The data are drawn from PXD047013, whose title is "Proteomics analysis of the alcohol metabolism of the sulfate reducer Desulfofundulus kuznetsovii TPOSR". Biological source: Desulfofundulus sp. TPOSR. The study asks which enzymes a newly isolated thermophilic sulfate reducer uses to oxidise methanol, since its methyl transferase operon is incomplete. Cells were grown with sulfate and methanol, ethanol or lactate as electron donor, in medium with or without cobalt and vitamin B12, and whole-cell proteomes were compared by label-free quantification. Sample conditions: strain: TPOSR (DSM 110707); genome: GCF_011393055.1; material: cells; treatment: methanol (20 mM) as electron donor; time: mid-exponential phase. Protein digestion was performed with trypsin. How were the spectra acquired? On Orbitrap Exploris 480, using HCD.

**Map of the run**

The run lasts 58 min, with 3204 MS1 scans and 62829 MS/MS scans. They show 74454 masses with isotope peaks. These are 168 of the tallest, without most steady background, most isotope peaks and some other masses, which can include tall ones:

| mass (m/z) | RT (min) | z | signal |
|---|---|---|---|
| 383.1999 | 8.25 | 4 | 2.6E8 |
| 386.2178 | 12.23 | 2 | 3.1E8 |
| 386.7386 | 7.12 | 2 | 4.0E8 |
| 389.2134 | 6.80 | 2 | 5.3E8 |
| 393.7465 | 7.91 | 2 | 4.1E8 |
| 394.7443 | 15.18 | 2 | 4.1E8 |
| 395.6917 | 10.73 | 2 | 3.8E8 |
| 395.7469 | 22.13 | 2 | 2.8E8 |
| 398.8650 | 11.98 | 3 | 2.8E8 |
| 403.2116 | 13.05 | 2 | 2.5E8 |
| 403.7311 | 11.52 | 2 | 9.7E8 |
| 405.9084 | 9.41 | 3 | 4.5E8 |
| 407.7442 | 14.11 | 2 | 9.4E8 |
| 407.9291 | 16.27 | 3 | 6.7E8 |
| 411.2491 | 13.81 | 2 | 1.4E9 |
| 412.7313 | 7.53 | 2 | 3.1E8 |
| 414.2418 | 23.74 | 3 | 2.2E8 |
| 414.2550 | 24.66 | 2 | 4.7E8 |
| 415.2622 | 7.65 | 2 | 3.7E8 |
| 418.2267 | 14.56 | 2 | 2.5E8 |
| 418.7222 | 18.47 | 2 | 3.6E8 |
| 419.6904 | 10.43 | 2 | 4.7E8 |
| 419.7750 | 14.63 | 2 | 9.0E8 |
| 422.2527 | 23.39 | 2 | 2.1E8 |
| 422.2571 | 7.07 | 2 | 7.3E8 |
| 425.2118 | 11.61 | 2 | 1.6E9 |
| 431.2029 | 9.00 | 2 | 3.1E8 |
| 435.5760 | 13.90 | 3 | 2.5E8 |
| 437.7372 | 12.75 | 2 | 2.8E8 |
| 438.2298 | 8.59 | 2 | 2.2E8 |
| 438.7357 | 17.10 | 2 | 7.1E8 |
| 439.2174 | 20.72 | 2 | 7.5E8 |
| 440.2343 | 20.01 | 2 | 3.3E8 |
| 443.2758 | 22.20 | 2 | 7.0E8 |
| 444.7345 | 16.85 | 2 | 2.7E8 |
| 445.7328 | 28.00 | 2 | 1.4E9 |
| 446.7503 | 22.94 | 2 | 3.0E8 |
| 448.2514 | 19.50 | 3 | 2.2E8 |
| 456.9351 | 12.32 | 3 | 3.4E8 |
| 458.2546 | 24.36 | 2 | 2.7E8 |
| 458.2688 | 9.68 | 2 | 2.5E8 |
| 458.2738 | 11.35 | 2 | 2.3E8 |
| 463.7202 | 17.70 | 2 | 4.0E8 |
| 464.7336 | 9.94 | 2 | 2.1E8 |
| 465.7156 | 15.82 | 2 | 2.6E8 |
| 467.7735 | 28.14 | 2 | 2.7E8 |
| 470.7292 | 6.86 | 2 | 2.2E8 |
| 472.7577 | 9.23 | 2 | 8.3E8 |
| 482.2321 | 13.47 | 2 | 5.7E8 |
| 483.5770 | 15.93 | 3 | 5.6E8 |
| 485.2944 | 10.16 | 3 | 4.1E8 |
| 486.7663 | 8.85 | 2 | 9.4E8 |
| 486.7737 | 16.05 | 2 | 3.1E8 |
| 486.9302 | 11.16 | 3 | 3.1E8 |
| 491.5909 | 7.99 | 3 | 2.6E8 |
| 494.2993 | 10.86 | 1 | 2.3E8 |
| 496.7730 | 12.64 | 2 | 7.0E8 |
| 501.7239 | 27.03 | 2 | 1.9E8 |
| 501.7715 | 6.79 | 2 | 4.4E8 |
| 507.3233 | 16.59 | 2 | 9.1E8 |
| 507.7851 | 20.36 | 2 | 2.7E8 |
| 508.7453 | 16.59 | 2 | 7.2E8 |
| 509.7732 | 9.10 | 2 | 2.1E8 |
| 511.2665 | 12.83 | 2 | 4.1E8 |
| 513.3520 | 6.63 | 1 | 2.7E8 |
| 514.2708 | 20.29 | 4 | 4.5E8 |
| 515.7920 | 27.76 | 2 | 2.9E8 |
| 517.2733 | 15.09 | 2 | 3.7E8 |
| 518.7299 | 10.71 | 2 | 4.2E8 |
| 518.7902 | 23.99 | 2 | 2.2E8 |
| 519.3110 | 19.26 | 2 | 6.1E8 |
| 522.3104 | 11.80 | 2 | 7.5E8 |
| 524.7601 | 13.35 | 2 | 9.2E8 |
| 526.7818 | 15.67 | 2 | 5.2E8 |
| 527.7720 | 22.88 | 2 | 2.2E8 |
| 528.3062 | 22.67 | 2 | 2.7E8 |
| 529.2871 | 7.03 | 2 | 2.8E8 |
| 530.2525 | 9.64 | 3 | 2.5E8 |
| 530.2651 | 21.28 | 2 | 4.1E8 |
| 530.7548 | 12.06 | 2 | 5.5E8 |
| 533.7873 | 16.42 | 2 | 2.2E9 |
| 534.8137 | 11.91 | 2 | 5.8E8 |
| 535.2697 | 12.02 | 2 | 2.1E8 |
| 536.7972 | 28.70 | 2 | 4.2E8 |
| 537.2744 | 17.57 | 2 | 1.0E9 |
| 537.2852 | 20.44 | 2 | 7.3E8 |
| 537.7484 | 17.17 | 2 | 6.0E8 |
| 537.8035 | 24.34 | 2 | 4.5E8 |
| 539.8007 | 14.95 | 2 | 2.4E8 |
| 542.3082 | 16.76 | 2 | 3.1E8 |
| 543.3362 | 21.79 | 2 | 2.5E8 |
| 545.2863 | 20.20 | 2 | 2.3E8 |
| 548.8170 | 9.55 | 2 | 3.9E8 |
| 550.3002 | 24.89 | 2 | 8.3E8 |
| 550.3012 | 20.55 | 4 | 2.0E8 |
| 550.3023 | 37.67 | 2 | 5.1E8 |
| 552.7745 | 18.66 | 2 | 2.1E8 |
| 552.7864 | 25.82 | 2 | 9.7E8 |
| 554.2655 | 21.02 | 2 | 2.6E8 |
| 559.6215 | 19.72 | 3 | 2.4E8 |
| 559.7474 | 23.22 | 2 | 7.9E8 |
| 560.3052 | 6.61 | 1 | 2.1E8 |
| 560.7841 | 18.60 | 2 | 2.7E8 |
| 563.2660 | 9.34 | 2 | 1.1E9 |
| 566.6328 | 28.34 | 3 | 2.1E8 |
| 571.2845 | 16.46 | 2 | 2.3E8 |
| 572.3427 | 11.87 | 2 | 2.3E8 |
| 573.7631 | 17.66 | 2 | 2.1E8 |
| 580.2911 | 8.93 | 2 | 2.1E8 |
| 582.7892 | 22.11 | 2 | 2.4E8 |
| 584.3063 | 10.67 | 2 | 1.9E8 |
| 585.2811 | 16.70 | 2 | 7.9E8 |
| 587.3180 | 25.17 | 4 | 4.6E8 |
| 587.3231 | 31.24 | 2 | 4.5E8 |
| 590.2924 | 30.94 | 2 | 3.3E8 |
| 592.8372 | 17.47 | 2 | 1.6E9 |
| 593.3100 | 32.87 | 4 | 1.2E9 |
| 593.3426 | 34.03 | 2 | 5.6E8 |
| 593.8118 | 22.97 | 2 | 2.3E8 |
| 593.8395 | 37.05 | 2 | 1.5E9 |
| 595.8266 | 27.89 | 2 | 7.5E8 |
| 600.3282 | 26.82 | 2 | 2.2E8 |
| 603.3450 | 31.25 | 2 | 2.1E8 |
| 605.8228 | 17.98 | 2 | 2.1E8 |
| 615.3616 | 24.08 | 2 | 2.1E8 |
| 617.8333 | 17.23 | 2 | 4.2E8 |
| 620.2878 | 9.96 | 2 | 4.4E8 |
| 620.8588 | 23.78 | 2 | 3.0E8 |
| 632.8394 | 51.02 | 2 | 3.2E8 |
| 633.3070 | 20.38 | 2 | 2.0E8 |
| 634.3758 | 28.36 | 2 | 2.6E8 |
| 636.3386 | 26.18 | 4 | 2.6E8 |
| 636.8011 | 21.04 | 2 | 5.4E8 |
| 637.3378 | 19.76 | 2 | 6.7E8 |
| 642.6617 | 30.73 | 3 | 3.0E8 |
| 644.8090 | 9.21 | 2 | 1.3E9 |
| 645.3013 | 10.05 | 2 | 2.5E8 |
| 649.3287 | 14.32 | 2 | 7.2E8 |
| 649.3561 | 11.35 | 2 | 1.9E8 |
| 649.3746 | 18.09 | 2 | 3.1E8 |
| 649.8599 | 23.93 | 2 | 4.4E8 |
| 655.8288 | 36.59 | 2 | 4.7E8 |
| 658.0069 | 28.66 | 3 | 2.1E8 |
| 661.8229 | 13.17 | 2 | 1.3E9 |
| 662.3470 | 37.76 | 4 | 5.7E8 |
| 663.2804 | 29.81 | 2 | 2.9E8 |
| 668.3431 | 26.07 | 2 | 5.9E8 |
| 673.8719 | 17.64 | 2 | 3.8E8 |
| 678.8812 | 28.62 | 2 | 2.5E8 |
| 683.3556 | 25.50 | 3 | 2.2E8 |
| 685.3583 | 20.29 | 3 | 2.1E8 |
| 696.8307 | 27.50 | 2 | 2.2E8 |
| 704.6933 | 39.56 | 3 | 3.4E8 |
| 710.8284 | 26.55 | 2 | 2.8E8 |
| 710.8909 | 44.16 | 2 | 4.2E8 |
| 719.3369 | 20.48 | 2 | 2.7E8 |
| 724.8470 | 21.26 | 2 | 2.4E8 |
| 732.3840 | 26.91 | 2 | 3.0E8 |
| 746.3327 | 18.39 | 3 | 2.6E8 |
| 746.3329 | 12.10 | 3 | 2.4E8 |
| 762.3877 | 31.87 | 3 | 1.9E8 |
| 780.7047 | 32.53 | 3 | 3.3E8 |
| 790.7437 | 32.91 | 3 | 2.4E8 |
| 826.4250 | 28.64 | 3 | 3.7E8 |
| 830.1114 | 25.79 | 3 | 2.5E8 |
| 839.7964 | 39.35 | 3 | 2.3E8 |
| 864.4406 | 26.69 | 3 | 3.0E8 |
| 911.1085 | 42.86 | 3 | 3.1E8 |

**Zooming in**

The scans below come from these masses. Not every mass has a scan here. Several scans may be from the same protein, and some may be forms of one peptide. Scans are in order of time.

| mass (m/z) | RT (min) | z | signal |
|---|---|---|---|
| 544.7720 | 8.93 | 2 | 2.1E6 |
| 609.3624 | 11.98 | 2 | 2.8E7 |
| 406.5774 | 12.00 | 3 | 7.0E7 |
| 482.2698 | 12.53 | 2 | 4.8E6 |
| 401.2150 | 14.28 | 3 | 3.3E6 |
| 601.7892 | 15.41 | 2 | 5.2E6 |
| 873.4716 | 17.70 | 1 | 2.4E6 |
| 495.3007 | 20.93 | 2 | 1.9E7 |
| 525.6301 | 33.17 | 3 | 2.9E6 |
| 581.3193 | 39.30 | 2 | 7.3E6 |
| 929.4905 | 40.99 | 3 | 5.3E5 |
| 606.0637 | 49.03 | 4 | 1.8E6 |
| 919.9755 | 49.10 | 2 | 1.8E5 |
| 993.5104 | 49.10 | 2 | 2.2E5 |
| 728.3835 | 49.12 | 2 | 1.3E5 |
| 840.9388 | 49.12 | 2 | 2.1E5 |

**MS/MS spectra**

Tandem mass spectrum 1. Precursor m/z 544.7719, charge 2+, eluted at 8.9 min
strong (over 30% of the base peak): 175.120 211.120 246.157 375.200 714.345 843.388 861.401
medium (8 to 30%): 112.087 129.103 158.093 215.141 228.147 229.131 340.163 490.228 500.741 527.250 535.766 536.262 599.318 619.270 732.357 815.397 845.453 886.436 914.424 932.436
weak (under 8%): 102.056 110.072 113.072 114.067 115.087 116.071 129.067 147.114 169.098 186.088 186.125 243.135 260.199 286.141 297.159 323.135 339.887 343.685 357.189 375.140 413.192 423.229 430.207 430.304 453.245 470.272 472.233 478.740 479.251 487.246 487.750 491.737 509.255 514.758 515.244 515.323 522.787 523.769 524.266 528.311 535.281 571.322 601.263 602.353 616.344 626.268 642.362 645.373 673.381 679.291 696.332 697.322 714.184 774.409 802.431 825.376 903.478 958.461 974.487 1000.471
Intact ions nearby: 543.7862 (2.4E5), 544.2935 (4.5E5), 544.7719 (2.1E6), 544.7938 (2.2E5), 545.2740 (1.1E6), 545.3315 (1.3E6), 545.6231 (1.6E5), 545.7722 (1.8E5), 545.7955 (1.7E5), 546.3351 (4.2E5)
Proposed sequence: ARELEDEAR
Estimated confidence: 99%
Fragment annotation:
mz,ion
102.056,Imm-E
112.087,Imm-R-NH3
158.093,y1-NH3
175.120,y1
211.120,b2-NH3
215.141,int(EL-CO)
228.147,b2
229.131,y2-NH3
243.135,int(EL)
246.157,y2
340.163,b3-NH3
357.189,b3
375.200,y3
413.192,b7-H2O^2
453.245,b4-NH3
470.272,b4
490.228,y4
500.741,y8-NH3^2
509.255,y8^2
535.766,parent-H2O^2
536.262,parent-NH3^2
571.322,a5
599.318,b5
601.263,y5-H2O
619.270,y5
696.332,b6-H2O
697.322,b6-NH3
714.345,b6
732.357,y6
815.397,a7
825.376,b7-H2O
843.388,b7
861.401,y7
886.436,a8
914.424,b8
1000.471,y8-NH3

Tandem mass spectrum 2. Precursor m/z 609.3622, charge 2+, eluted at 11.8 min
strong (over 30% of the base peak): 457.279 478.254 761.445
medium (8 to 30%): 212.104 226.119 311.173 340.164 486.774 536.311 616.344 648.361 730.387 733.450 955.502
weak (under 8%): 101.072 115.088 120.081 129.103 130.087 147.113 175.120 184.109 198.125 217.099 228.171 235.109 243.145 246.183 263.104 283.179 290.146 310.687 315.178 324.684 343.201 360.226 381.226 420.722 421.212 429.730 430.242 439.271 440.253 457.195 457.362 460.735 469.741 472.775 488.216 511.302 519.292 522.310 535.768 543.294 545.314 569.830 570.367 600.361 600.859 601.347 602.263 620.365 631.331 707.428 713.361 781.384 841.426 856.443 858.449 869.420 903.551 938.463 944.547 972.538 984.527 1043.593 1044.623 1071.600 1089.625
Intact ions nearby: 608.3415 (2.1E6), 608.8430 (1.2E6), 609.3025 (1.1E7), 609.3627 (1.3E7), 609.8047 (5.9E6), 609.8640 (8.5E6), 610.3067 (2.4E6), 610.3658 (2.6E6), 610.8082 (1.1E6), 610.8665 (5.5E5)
Proposed sequence: GTRPVHIPNVK
Estimated confidence: 99%
Fragment annotation:
mz,ion
129.103,y1-H2O
130.087,y1-NH3
147.113,y1
184.109,int(PN-CO)
212.104,int(PN)
228.171,y2-H2O
246.183,y2
311.173,int(PNV)
315.178,b3
324.684,b6^2
343.201,y3-NH3
360.226,y3
381.226,b7^2
439.271,y4-H2O
440.253,y4-NH3
457.279,y4
486.774,b9^2
511.302,b5
536.311,b10^2
570.367,y5
600.361,parent-H2O^2
620.365,a6
631.331,b6-NH3
648.361,b6
707.428,y6
733.450,a7
761.445,b7
903.551,y8
944.547,a9
972.538,b9
Probable second peptide in the scan: FDPQNPTKDR (2+), giving y1 175.120, b2 263.104, y2 290.146, b4 488.216, y4 519.292, b5 602.263, y5 616.344, y6 730.387, y7 858.449, y8 955.502

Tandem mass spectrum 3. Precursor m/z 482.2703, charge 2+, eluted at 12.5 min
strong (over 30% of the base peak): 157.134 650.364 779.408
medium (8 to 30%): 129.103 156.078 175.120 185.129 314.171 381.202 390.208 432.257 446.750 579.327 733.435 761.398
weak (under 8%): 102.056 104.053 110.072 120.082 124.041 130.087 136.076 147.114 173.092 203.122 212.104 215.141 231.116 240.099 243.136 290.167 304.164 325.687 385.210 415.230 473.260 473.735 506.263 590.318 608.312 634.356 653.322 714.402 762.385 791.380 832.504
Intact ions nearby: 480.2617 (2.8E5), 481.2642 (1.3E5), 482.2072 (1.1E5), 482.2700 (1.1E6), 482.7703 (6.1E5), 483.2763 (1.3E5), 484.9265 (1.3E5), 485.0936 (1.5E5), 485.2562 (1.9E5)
Proposed sequence: AIEAFKER
Estimated confidence: 99%
Fragment annotation:
mz,ion
102.056,Imm-E
120.082,Imm-F
157.134,a2
175.120,y1
185.129,b2
215.141,int(IE-CO)
243.136,int(IE)
290.167,y4^2
304.164,y2
314.171,b3
325.687,y5^2
381.202,y6-H2O^2
385.210,b4
390.208,y6^2
415.230,y3-NH3
432.257,y3
446.750,y7^2
473.260,parent-H2O^2
579.327,y4
650.364,y5
761.398,y6-H2O
762.385,y6-NH3
779.408,y6

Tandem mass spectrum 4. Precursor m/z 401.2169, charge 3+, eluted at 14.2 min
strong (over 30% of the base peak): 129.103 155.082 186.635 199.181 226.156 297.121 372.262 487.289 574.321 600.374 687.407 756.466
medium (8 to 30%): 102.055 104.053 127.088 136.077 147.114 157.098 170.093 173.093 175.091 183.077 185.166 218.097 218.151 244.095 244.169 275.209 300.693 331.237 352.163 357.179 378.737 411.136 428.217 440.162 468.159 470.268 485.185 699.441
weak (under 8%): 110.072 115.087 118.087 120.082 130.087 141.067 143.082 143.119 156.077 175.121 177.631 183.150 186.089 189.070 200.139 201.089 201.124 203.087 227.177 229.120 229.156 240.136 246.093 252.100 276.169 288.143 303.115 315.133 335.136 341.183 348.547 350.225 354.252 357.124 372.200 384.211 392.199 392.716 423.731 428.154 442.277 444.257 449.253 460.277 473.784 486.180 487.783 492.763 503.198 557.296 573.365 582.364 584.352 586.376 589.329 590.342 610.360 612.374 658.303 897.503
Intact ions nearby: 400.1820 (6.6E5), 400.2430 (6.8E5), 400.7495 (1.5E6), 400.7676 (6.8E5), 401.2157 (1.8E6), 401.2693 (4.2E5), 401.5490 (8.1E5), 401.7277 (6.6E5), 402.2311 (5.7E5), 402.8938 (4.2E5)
Proposed sequence: EANMGVLDPKK
Estimated confidence: 99%
Fragment annotation:
mz,ion
102.055,a1
104.053,Imm-M
129.103,y1-H2O
130.087,y1-NH3
147.114,y1
157.098,int(GV)
173.093,a2
183.077,b2-H2O
186.089,int(AN)
186.635,y3^2
189.070,int(MG)
201.089,b2
201.124,int(LD-CO)
218.097,int(NM-CO)
226.156,int(PK)
229.120,int(LD)
246.093,int(NM)
275.209,y2
297.121,b3-H2O
300.693,y5^2
303.115,int(NMG)
315.133,b3
341.183,int(DPK)
350.225,y6^2
354.252,y3-H2O
372.262,y3
378.737,y7^2
444.257,y8^2
470.268,y4-NH3
485.185,b5-H2O
487.289,y4
492.763,y9-NH3^2
503.198,b5
582.364,y5-H2O
600.374,y5
699.441,y6
756.466,y7

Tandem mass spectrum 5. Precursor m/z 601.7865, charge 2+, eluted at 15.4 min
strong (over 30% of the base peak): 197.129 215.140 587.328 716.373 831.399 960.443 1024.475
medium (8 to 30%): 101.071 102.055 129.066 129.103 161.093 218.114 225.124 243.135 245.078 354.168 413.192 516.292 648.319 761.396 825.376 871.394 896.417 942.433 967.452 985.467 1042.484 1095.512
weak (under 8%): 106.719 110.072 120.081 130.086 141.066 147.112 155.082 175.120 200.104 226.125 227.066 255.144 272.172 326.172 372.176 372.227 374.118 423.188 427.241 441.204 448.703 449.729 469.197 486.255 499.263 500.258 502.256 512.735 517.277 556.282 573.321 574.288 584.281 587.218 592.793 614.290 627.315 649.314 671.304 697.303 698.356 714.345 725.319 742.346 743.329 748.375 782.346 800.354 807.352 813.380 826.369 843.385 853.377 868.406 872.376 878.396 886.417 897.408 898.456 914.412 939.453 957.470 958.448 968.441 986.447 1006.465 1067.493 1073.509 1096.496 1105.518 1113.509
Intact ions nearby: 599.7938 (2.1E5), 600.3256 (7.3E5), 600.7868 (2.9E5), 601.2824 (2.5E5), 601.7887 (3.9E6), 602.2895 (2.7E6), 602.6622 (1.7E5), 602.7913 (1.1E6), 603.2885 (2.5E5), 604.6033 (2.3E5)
Proposed sequence: ELEDEARAAGAA
Estimated confidence: 99%
Fragment annotation:
mz,ion
101.071,int(AG-CO)
102.055,a1
129.066,int(AG)
161.093,y2
200.104,y3-H2O
215.140,a2
218.114,y3
225.124,b2-H2O
227.066,int(ED-H2O)
243.135,b2
245.078,int(ED)
354.168,b3-H2O
372.176,b3
374.118,int(EDE)
413.192,b7-H2O^2
448.703,b8-H2O^2
469.197,b4-H2O
499.263,y6-NH3
512.735,b10-H2O^2
516.292,y6
587.328,y7
698.356,y8-H2O
716.373,y8
813.380,y9-H2O
825.376,b7-H2O
826.369,b7-NH3
831.399,y9
843.385,b7
896.417,b8-H2O
897.408,b8-NH3
914.412,b8
942.433,y10-H2O
957.470,a9
960.443,y10
967.452,b9-H2O
968.441,b9-NH3
985.467,b9
1024.475,b10-H2O
1042.484,b10
1073.509,y11
1095.512,b11-H2O
1096.496,b11-NH3
1113.509,b11

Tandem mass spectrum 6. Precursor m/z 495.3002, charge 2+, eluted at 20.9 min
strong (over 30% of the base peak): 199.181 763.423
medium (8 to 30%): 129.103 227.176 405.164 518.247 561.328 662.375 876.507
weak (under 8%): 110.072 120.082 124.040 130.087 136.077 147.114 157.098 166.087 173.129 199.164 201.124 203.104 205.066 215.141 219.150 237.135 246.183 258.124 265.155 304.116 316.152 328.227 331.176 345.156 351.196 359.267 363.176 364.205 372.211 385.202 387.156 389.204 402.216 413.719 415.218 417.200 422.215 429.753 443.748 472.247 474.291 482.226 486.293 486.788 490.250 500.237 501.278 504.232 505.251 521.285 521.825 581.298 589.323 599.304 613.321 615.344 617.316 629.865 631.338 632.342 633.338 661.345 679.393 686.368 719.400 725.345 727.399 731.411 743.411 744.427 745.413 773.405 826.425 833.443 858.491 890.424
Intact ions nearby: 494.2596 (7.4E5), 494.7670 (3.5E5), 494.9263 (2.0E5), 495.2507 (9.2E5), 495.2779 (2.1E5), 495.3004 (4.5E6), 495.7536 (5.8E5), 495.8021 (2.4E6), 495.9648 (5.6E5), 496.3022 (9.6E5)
Proposed sequence: LITTSDIVK
Estimated confidence: 99%
Fragment annotation:
mz,ion
129.103,y1-H2O
130.087,y1-NH3
147.114,y1
199.181,a2
203.104,int(TT)
215.141,int(IT)
227.176,b2
246.183,y2
304.116,int(TSD)
316.152,int(SDI)
328.227,b3
359.267,y3
405.164,int(TTSD)
415.218,int(SDIV)
417.200,int(TSDI)
429.753,y8-H2O^2
474.291,y4
486.293,parent-H2O^2
486.788,parent-NH3^2
561.328,y5
613.321,b6-H2O
631.338,b6
662.375,y6
745.413,y7-H2O
763.423,y7
858.491,y8-H2O
876.507,y8

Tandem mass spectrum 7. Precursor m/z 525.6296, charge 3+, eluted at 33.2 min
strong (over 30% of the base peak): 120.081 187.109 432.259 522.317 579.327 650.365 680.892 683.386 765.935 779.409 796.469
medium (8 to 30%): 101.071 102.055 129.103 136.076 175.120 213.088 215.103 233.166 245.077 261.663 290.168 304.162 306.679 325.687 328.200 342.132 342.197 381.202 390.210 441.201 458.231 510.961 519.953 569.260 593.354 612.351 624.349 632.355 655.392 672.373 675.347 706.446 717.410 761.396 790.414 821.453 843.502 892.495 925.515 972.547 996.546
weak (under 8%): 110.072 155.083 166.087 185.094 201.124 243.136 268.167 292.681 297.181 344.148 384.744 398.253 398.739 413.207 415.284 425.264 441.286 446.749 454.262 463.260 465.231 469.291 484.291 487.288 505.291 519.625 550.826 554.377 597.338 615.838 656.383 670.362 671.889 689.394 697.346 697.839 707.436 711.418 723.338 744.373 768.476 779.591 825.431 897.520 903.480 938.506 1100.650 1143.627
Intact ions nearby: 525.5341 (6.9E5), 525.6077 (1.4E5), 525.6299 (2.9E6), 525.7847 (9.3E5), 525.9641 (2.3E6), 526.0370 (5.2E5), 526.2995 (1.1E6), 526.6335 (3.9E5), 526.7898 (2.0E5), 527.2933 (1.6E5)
Compared with scan 3, the neutral mass is about 611.34 Da heavier. The peaks in common include scan 3's y3, y4, y4^2, y5, y5^2, y6, y6^2 and y7^2. Shifted by that mass: scan 3's b2 to 796.469 (b7 here), b3 to 925.515 (b8 here), b4 to 996.546 (b9 here).
Proposed sequence: DVIRQAIEAFKER
Estimated confidence: 99%
Fragment annotation:
mz,ion
101.071,Imm-Q
102.055,Imm-E
120.081,Imm-F
175.120,y1
187.109,a2
215.103,b2
243.136,int(IE)
290.168,y4^2
304.162,y2
306.679,b5^2
325.687,y5^2
342.197,b6^2
381.202,y6-H2O^2
390.210,y6^2
398.253,int(IRQ)
398.739,b7^2
432.259,y3
446.749,y7^2
454.262,y11^3
463.260,b8^2
469.291,int(IRQA)
484.291,b4
487.288,y12^3
519.625,parent-H2O^3
519.953,parent-NH3^3
579.327,y4
612.351,b5
615.838,y10-NH3^2
624.349,y10^2
632.355,y5-H2O
650.365,y5
655.392,a6
671.889,y11-H2O^2
672.373,y11-NH3^2
680.892,y11^2
683.386,b6
761.396,y6-H2O
768.476,a7
779.409,y6
796.469,b7
892.495,y7
897.520,a8
925.515,b8
996.546,b9
1143.627,b10

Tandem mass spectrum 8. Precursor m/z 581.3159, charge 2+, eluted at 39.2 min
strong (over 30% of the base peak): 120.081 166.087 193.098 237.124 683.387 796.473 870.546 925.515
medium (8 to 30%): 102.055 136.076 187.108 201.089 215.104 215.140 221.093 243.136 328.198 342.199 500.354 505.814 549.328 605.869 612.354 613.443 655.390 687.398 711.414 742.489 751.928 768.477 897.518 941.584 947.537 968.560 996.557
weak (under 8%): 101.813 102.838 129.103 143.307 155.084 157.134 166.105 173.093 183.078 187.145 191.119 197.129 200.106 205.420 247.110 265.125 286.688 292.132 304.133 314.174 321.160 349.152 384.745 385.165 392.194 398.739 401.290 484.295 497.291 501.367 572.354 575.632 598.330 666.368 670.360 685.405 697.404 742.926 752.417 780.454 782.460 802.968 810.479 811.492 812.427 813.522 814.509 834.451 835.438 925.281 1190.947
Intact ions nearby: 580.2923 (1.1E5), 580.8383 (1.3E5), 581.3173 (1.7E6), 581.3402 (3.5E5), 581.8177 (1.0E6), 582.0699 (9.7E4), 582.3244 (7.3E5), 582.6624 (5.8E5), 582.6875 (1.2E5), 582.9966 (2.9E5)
Relative to scan 7, the neutral mass is about 413.25 Da lighter. Recurring here: that scan's b4, b5, b6, b6^2, b7, b7^2, b8 and b9.
Proposed sequence: DVIRQAIEAF
Estimated confidence: 90%
Fragment annotation:
mz,ion
102.055,Imm-E
120.081,Imm-F
166.087,y1
173.093,int(EA-CO)
183.078,int(EA-H2O)
187.108,a2
200.106,int(QA)
201.089,int(EA)
215.104,b2
215.140,int(IE-CO)
237.124,y2
243.136,int(IE)
314.174,int(AIE)
342.199,b6^2
398.739,b7^2
484.295,b4
612.354,b5
655.390,a6
683.387,b6
768.477,a7
796.473,b7
834.451,y7
897.518,a8
925.515,b8
947.537,y8
968.560,a9
996.557,b9

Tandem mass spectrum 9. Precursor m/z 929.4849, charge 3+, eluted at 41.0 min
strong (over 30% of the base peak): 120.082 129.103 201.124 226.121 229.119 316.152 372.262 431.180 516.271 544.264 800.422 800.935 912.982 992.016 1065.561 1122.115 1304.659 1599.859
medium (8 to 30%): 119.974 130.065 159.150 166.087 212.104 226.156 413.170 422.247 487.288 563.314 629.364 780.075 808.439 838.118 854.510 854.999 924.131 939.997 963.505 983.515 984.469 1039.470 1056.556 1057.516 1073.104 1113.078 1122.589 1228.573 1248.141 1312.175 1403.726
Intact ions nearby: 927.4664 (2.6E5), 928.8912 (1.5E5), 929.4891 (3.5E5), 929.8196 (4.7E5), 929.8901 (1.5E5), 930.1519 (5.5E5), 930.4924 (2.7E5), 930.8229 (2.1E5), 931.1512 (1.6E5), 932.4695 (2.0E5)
Proposed sequence: DLSDIIFGTPQPVVSEANM[Oxidation]GVLDPKK
Estimated confidence: 99%
Fragment annotation:
mz,ion
120.082,Imm-F
129.103,y1-H2O
201.124,a2
226.121,int(PQ)
226.156,int(PK)
229.119,b2
316.152,b3
372.262,y3
413.170,b4-H2O
431.180,b4
487.288,y4
516.271,a5
544.264,b5
800.422,y15^2
912.982,y17^2
963.505,y18^2
983.515,y19-NH3^2
992.016,y19^2
1056.556,y20-H2O^2
1065.561,y20^2
1113.078,y21-H2O^2
1304.659,y12
1312.175,b25-NH3^2
1403.726,y13
1599.859,y15

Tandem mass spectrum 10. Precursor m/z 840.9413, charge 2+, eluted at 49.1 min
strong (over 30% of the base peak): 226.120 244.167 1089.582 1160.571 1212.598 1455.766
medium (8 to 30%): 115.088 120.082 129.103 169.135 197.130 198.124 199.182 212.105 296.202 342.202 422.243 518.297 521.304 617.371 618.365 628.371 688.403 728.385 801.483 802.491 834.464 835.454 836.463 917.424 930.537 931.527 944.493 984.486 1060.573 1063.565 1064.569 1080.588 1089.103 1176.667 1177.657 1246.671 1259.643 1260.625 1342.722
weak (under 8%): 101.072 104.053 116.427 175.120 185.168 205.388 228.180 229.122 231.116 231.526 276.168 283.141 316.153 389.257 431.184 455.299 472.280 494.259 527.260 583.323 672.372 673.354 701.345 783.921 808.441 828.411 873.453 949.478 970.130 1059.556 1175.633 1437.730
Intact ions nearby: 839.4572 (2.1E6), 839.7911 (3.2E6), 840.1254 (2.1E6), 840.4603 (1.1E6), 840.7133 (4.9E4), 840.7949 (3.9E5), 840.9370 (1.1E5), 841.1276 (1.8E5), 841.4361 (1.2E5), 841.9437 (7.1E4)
Proposed sequence: PQPVVSEANMGVLDPK
Estimated confidence: 99%
Fragment annotation:
mz,ion
101.072,Imm-Q
104.053,Imm-M
129.103,y1-H2O
198.124,a2
226.120,b2
244.167,y2
316.153,int(VSE)
422.243,b4
472.280,y4
628.371,y6
728.385,y14^2
873.453,y8
944.493,y9
1160.571,y11
1259.643,y12
1455.766,y14

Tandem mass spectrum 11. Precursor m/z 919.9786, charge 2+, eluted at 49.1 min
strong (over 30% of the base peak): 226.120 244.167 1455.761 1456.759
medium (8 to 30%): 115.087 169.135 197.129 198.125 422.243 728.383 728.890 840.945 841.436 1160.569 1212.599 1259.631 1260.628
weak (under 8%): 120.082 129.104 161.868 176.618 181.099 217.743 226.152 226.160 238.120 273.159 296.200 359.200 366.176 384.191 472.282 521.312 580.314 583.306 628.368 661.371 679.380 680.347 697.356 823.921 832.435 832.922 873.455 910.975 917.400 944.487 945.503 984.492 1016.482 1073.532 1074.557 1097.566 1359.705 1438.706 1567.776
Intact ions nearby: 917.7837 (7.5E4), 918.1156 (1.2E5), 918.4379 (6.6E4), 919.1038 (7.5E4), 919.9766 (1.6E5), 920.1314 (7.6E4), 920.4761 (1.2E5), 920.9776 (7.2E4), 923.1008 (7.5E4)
Relative to scan 10, the neutral mass is about 158.07 Da heavier. The two peak together, so the shorter may have broken off the longer in the ion source. Recurring here: scan 10's y4, y6, y8, y9, y11, y12, y14 and y14^2. Shifted by that mass: that scan's b2 to 384.191 (b4 here), b4 to 580.314 (b6 here).
Proposed sequence: GTPQPVVSEANMGVLDPK
Estimated confidence: 99%
Fragment annotation:
mz,ion
129.104,y1-H2O
238.120,b3-H2O
244.167,y2
296.200,int(PVV)
359.200,y3
366.176,b4-H2O
384.191,b4
422.243,int(PQPV)
472.282,y4
521.312,int(PQPVV)
580.314,b6
628.368,y6
661.371,b7-H2O
679.380,b7
728.383,y14^2
728.890,y14^2 isotope
832.435,y16-NH3^2
840.945,y16^2
873.455,y8
910.975,parent-H2O^2
944.487,y9
1073.532,y10
1160.569,y11
1259.631,y12
1260.628,y12 isotope
1455.761,y14
1456.759,y14 isotope

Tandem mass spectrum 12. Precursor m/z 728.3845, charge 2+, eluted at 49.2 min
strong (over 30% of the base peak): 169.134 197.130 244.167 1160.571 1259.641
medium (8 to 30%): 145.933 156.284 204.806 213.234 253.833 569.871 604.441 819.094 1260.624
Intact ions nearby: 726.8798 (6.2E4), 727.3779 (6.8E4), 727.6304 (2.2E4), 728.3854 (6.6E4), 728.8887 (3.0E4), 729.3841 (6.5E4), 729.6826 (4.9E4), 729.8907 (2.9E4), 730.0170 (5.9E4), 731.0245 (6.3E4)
Against scan 10, the neutral mass is about 225.11 Da lighter. The two peak together, so the shorter may have broken off the longer in the ion source. The peaks in common include that scan's y2, y11 and y12. Moved by the same mass: scan 10's b4 to 197.130 (b2 here).
Proposed sequence: PVVSEANMGVLDPK
Estimated confidence: 60%
Fragment annotation:
mz,ion
169.134,a2
197.130,b2
244.167,y2
1160.571,y11
1259.641,y12

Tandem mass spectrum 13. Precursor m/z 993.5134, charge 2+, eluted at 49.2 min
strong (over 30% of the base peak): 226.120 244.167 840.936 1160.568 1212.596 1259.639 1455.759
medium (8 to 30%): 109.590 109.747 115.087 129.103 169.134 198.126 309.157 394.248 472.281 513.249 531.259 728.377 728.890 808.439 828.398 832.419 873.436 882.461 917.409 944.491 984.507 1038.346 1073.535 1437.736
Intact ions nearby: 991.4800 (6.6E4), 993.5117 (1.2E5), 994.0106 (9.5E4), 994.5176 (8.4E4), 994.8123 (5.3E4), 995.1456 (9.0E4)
Compared with scan 11, this peptide measures about 147.07 Da heavier. The two peak together, so the shorter may have broken off the longer in the ion source. The peaks in common include scan 11's y4, y9, y10, y11, y12, y14, y14^2 and y16^2. Moved by the same mass: scan 11's b4 to 531.259 (b5 here).
Proposed sequence: FGTPQPVVSEANMGVLDPK
Estimated confidence: 99%
Fragment annotation:
mz,ion
129.103,y1-H2O
198.126,int(PQ-CO)
226.120,int(PQ)
244.167,y2
472.281,y4
513.249,b5-H2O
531.259,b5
728.377,y14^2
808.439,b8-H2O
832.419,y16-NH3^2
840.936,y16^2
882.461,y17-H2O^2
944.491,y9
984.507,parent-H2O^2
1073.535,y10
1160.568,y11
1259.639,y12
1437.736,y14-H2O
1455.759,y14

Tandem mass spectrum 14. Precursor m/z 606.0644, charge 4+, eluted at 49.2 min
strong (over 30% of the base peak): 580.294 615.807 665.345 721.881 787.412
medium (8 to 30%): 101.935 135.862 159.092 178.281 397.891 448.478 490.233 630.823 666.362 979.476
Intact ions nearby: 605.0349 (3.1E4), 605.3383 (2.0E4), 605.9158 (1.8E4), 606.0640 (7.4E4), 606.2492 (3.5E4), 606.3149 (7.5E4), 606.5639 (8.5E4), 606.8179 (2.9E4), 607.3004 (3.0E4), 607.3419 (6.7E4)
Proposed sequence: GHNPLLSEMIVAAARELEDEAR
Estimated confidence: 90%
Fragment annotation:
mz,ion
490.233,y4
580.294,y10^2
615.807,y11^2
665.345,y12^2
721.881,y13^2
787.412,y14^2
979.476,b9

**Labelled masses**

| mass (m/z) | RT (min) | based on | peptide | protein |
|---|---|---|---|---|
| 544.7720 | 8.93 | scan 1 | ARELEDEAR | Carbon monoxide dehydrogenase (A0A1M6DNC7) |
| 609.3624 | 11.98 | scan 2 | GTRPVHIPNVK | Carbon monoxide dehydrogenase (A0A1M6DNC7) |
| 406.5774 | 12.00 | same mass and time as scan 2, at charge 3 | GTRPVHIPNVK | Carbon monoxide dehydrogenase (A0A1M6DNC7) |
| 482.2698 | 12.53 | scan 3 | AIEAFKER | Carbon monoxide dehydrogenase (A0A1M6DNC7) |
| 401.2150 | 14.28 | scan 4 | EANMGVLDPKK | Carbon monoxide dehydrogenase (A0A1M6DNC7) |
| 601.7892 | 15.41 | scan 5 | ELEDEARAAGAA | Carbon monoxide dehydrogenase (A0A1M6DNC7) |
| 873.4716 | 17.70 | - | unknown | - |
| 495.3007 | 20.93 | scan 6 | LITTSDIVK | Carbon monoxide dehydrogenase (A0A1M6DNC7) |
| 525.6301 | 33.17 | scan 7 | DVIRQAIEAFKER | Carbon monoxide dehydrogenase (A0A1M6DNC7) |
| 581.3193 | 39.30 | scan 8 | DVIRQAIEAF | Carbon monoxide dehydrogenase (A0A1M6DNC7) |
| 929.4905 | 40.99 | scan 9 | DLSDIIFGTPQPVVSEANM[Oxidation]GVLDPKK | Carbon monoxide dehydrogenase (A0A1M6DNC7) |
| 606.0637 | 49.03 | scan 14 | GHNPLLSEMIVAAARELEDEAR | Carbon monoxide dehydrogenase (A0A1M6DNC7) |
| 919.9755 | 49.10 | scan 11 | GTPQPVVSEANMGVLDPK | Carbon monoxide dehydrogenase (A0A1M6DNC7) |
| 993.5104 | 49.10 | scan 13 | FGTPQPVVSEANMGVLDPK | Carbon monoxide dehydrogenase (A0A1M6DNC7) |
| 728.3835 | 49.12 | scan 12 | PVVSEANMGVLDPK (uncertain) | Carbon monoxide dehydrogenase (A0A1M6DNC7), if the peptide is right |
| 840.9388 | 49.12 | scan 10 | PQPVVSEANMGVLDPK | Carbon monoxide dehydrogenase (A0A1M6DNC7) |

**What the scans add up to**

- Scans 1, 2, 3, 4, 5, 6, 7, 8, 9, 10, 11, 13 and 14: 13 peptides of Carbon monoxide dehydrogenase (SAMN02745219_00981, A0A1M6DNC7, Desulfofundulus thermosubterraneus). These scans cover residues 251-276, 283-309, 372-380 and 400-423 of its 673 residues. Scan 12 may belong here too.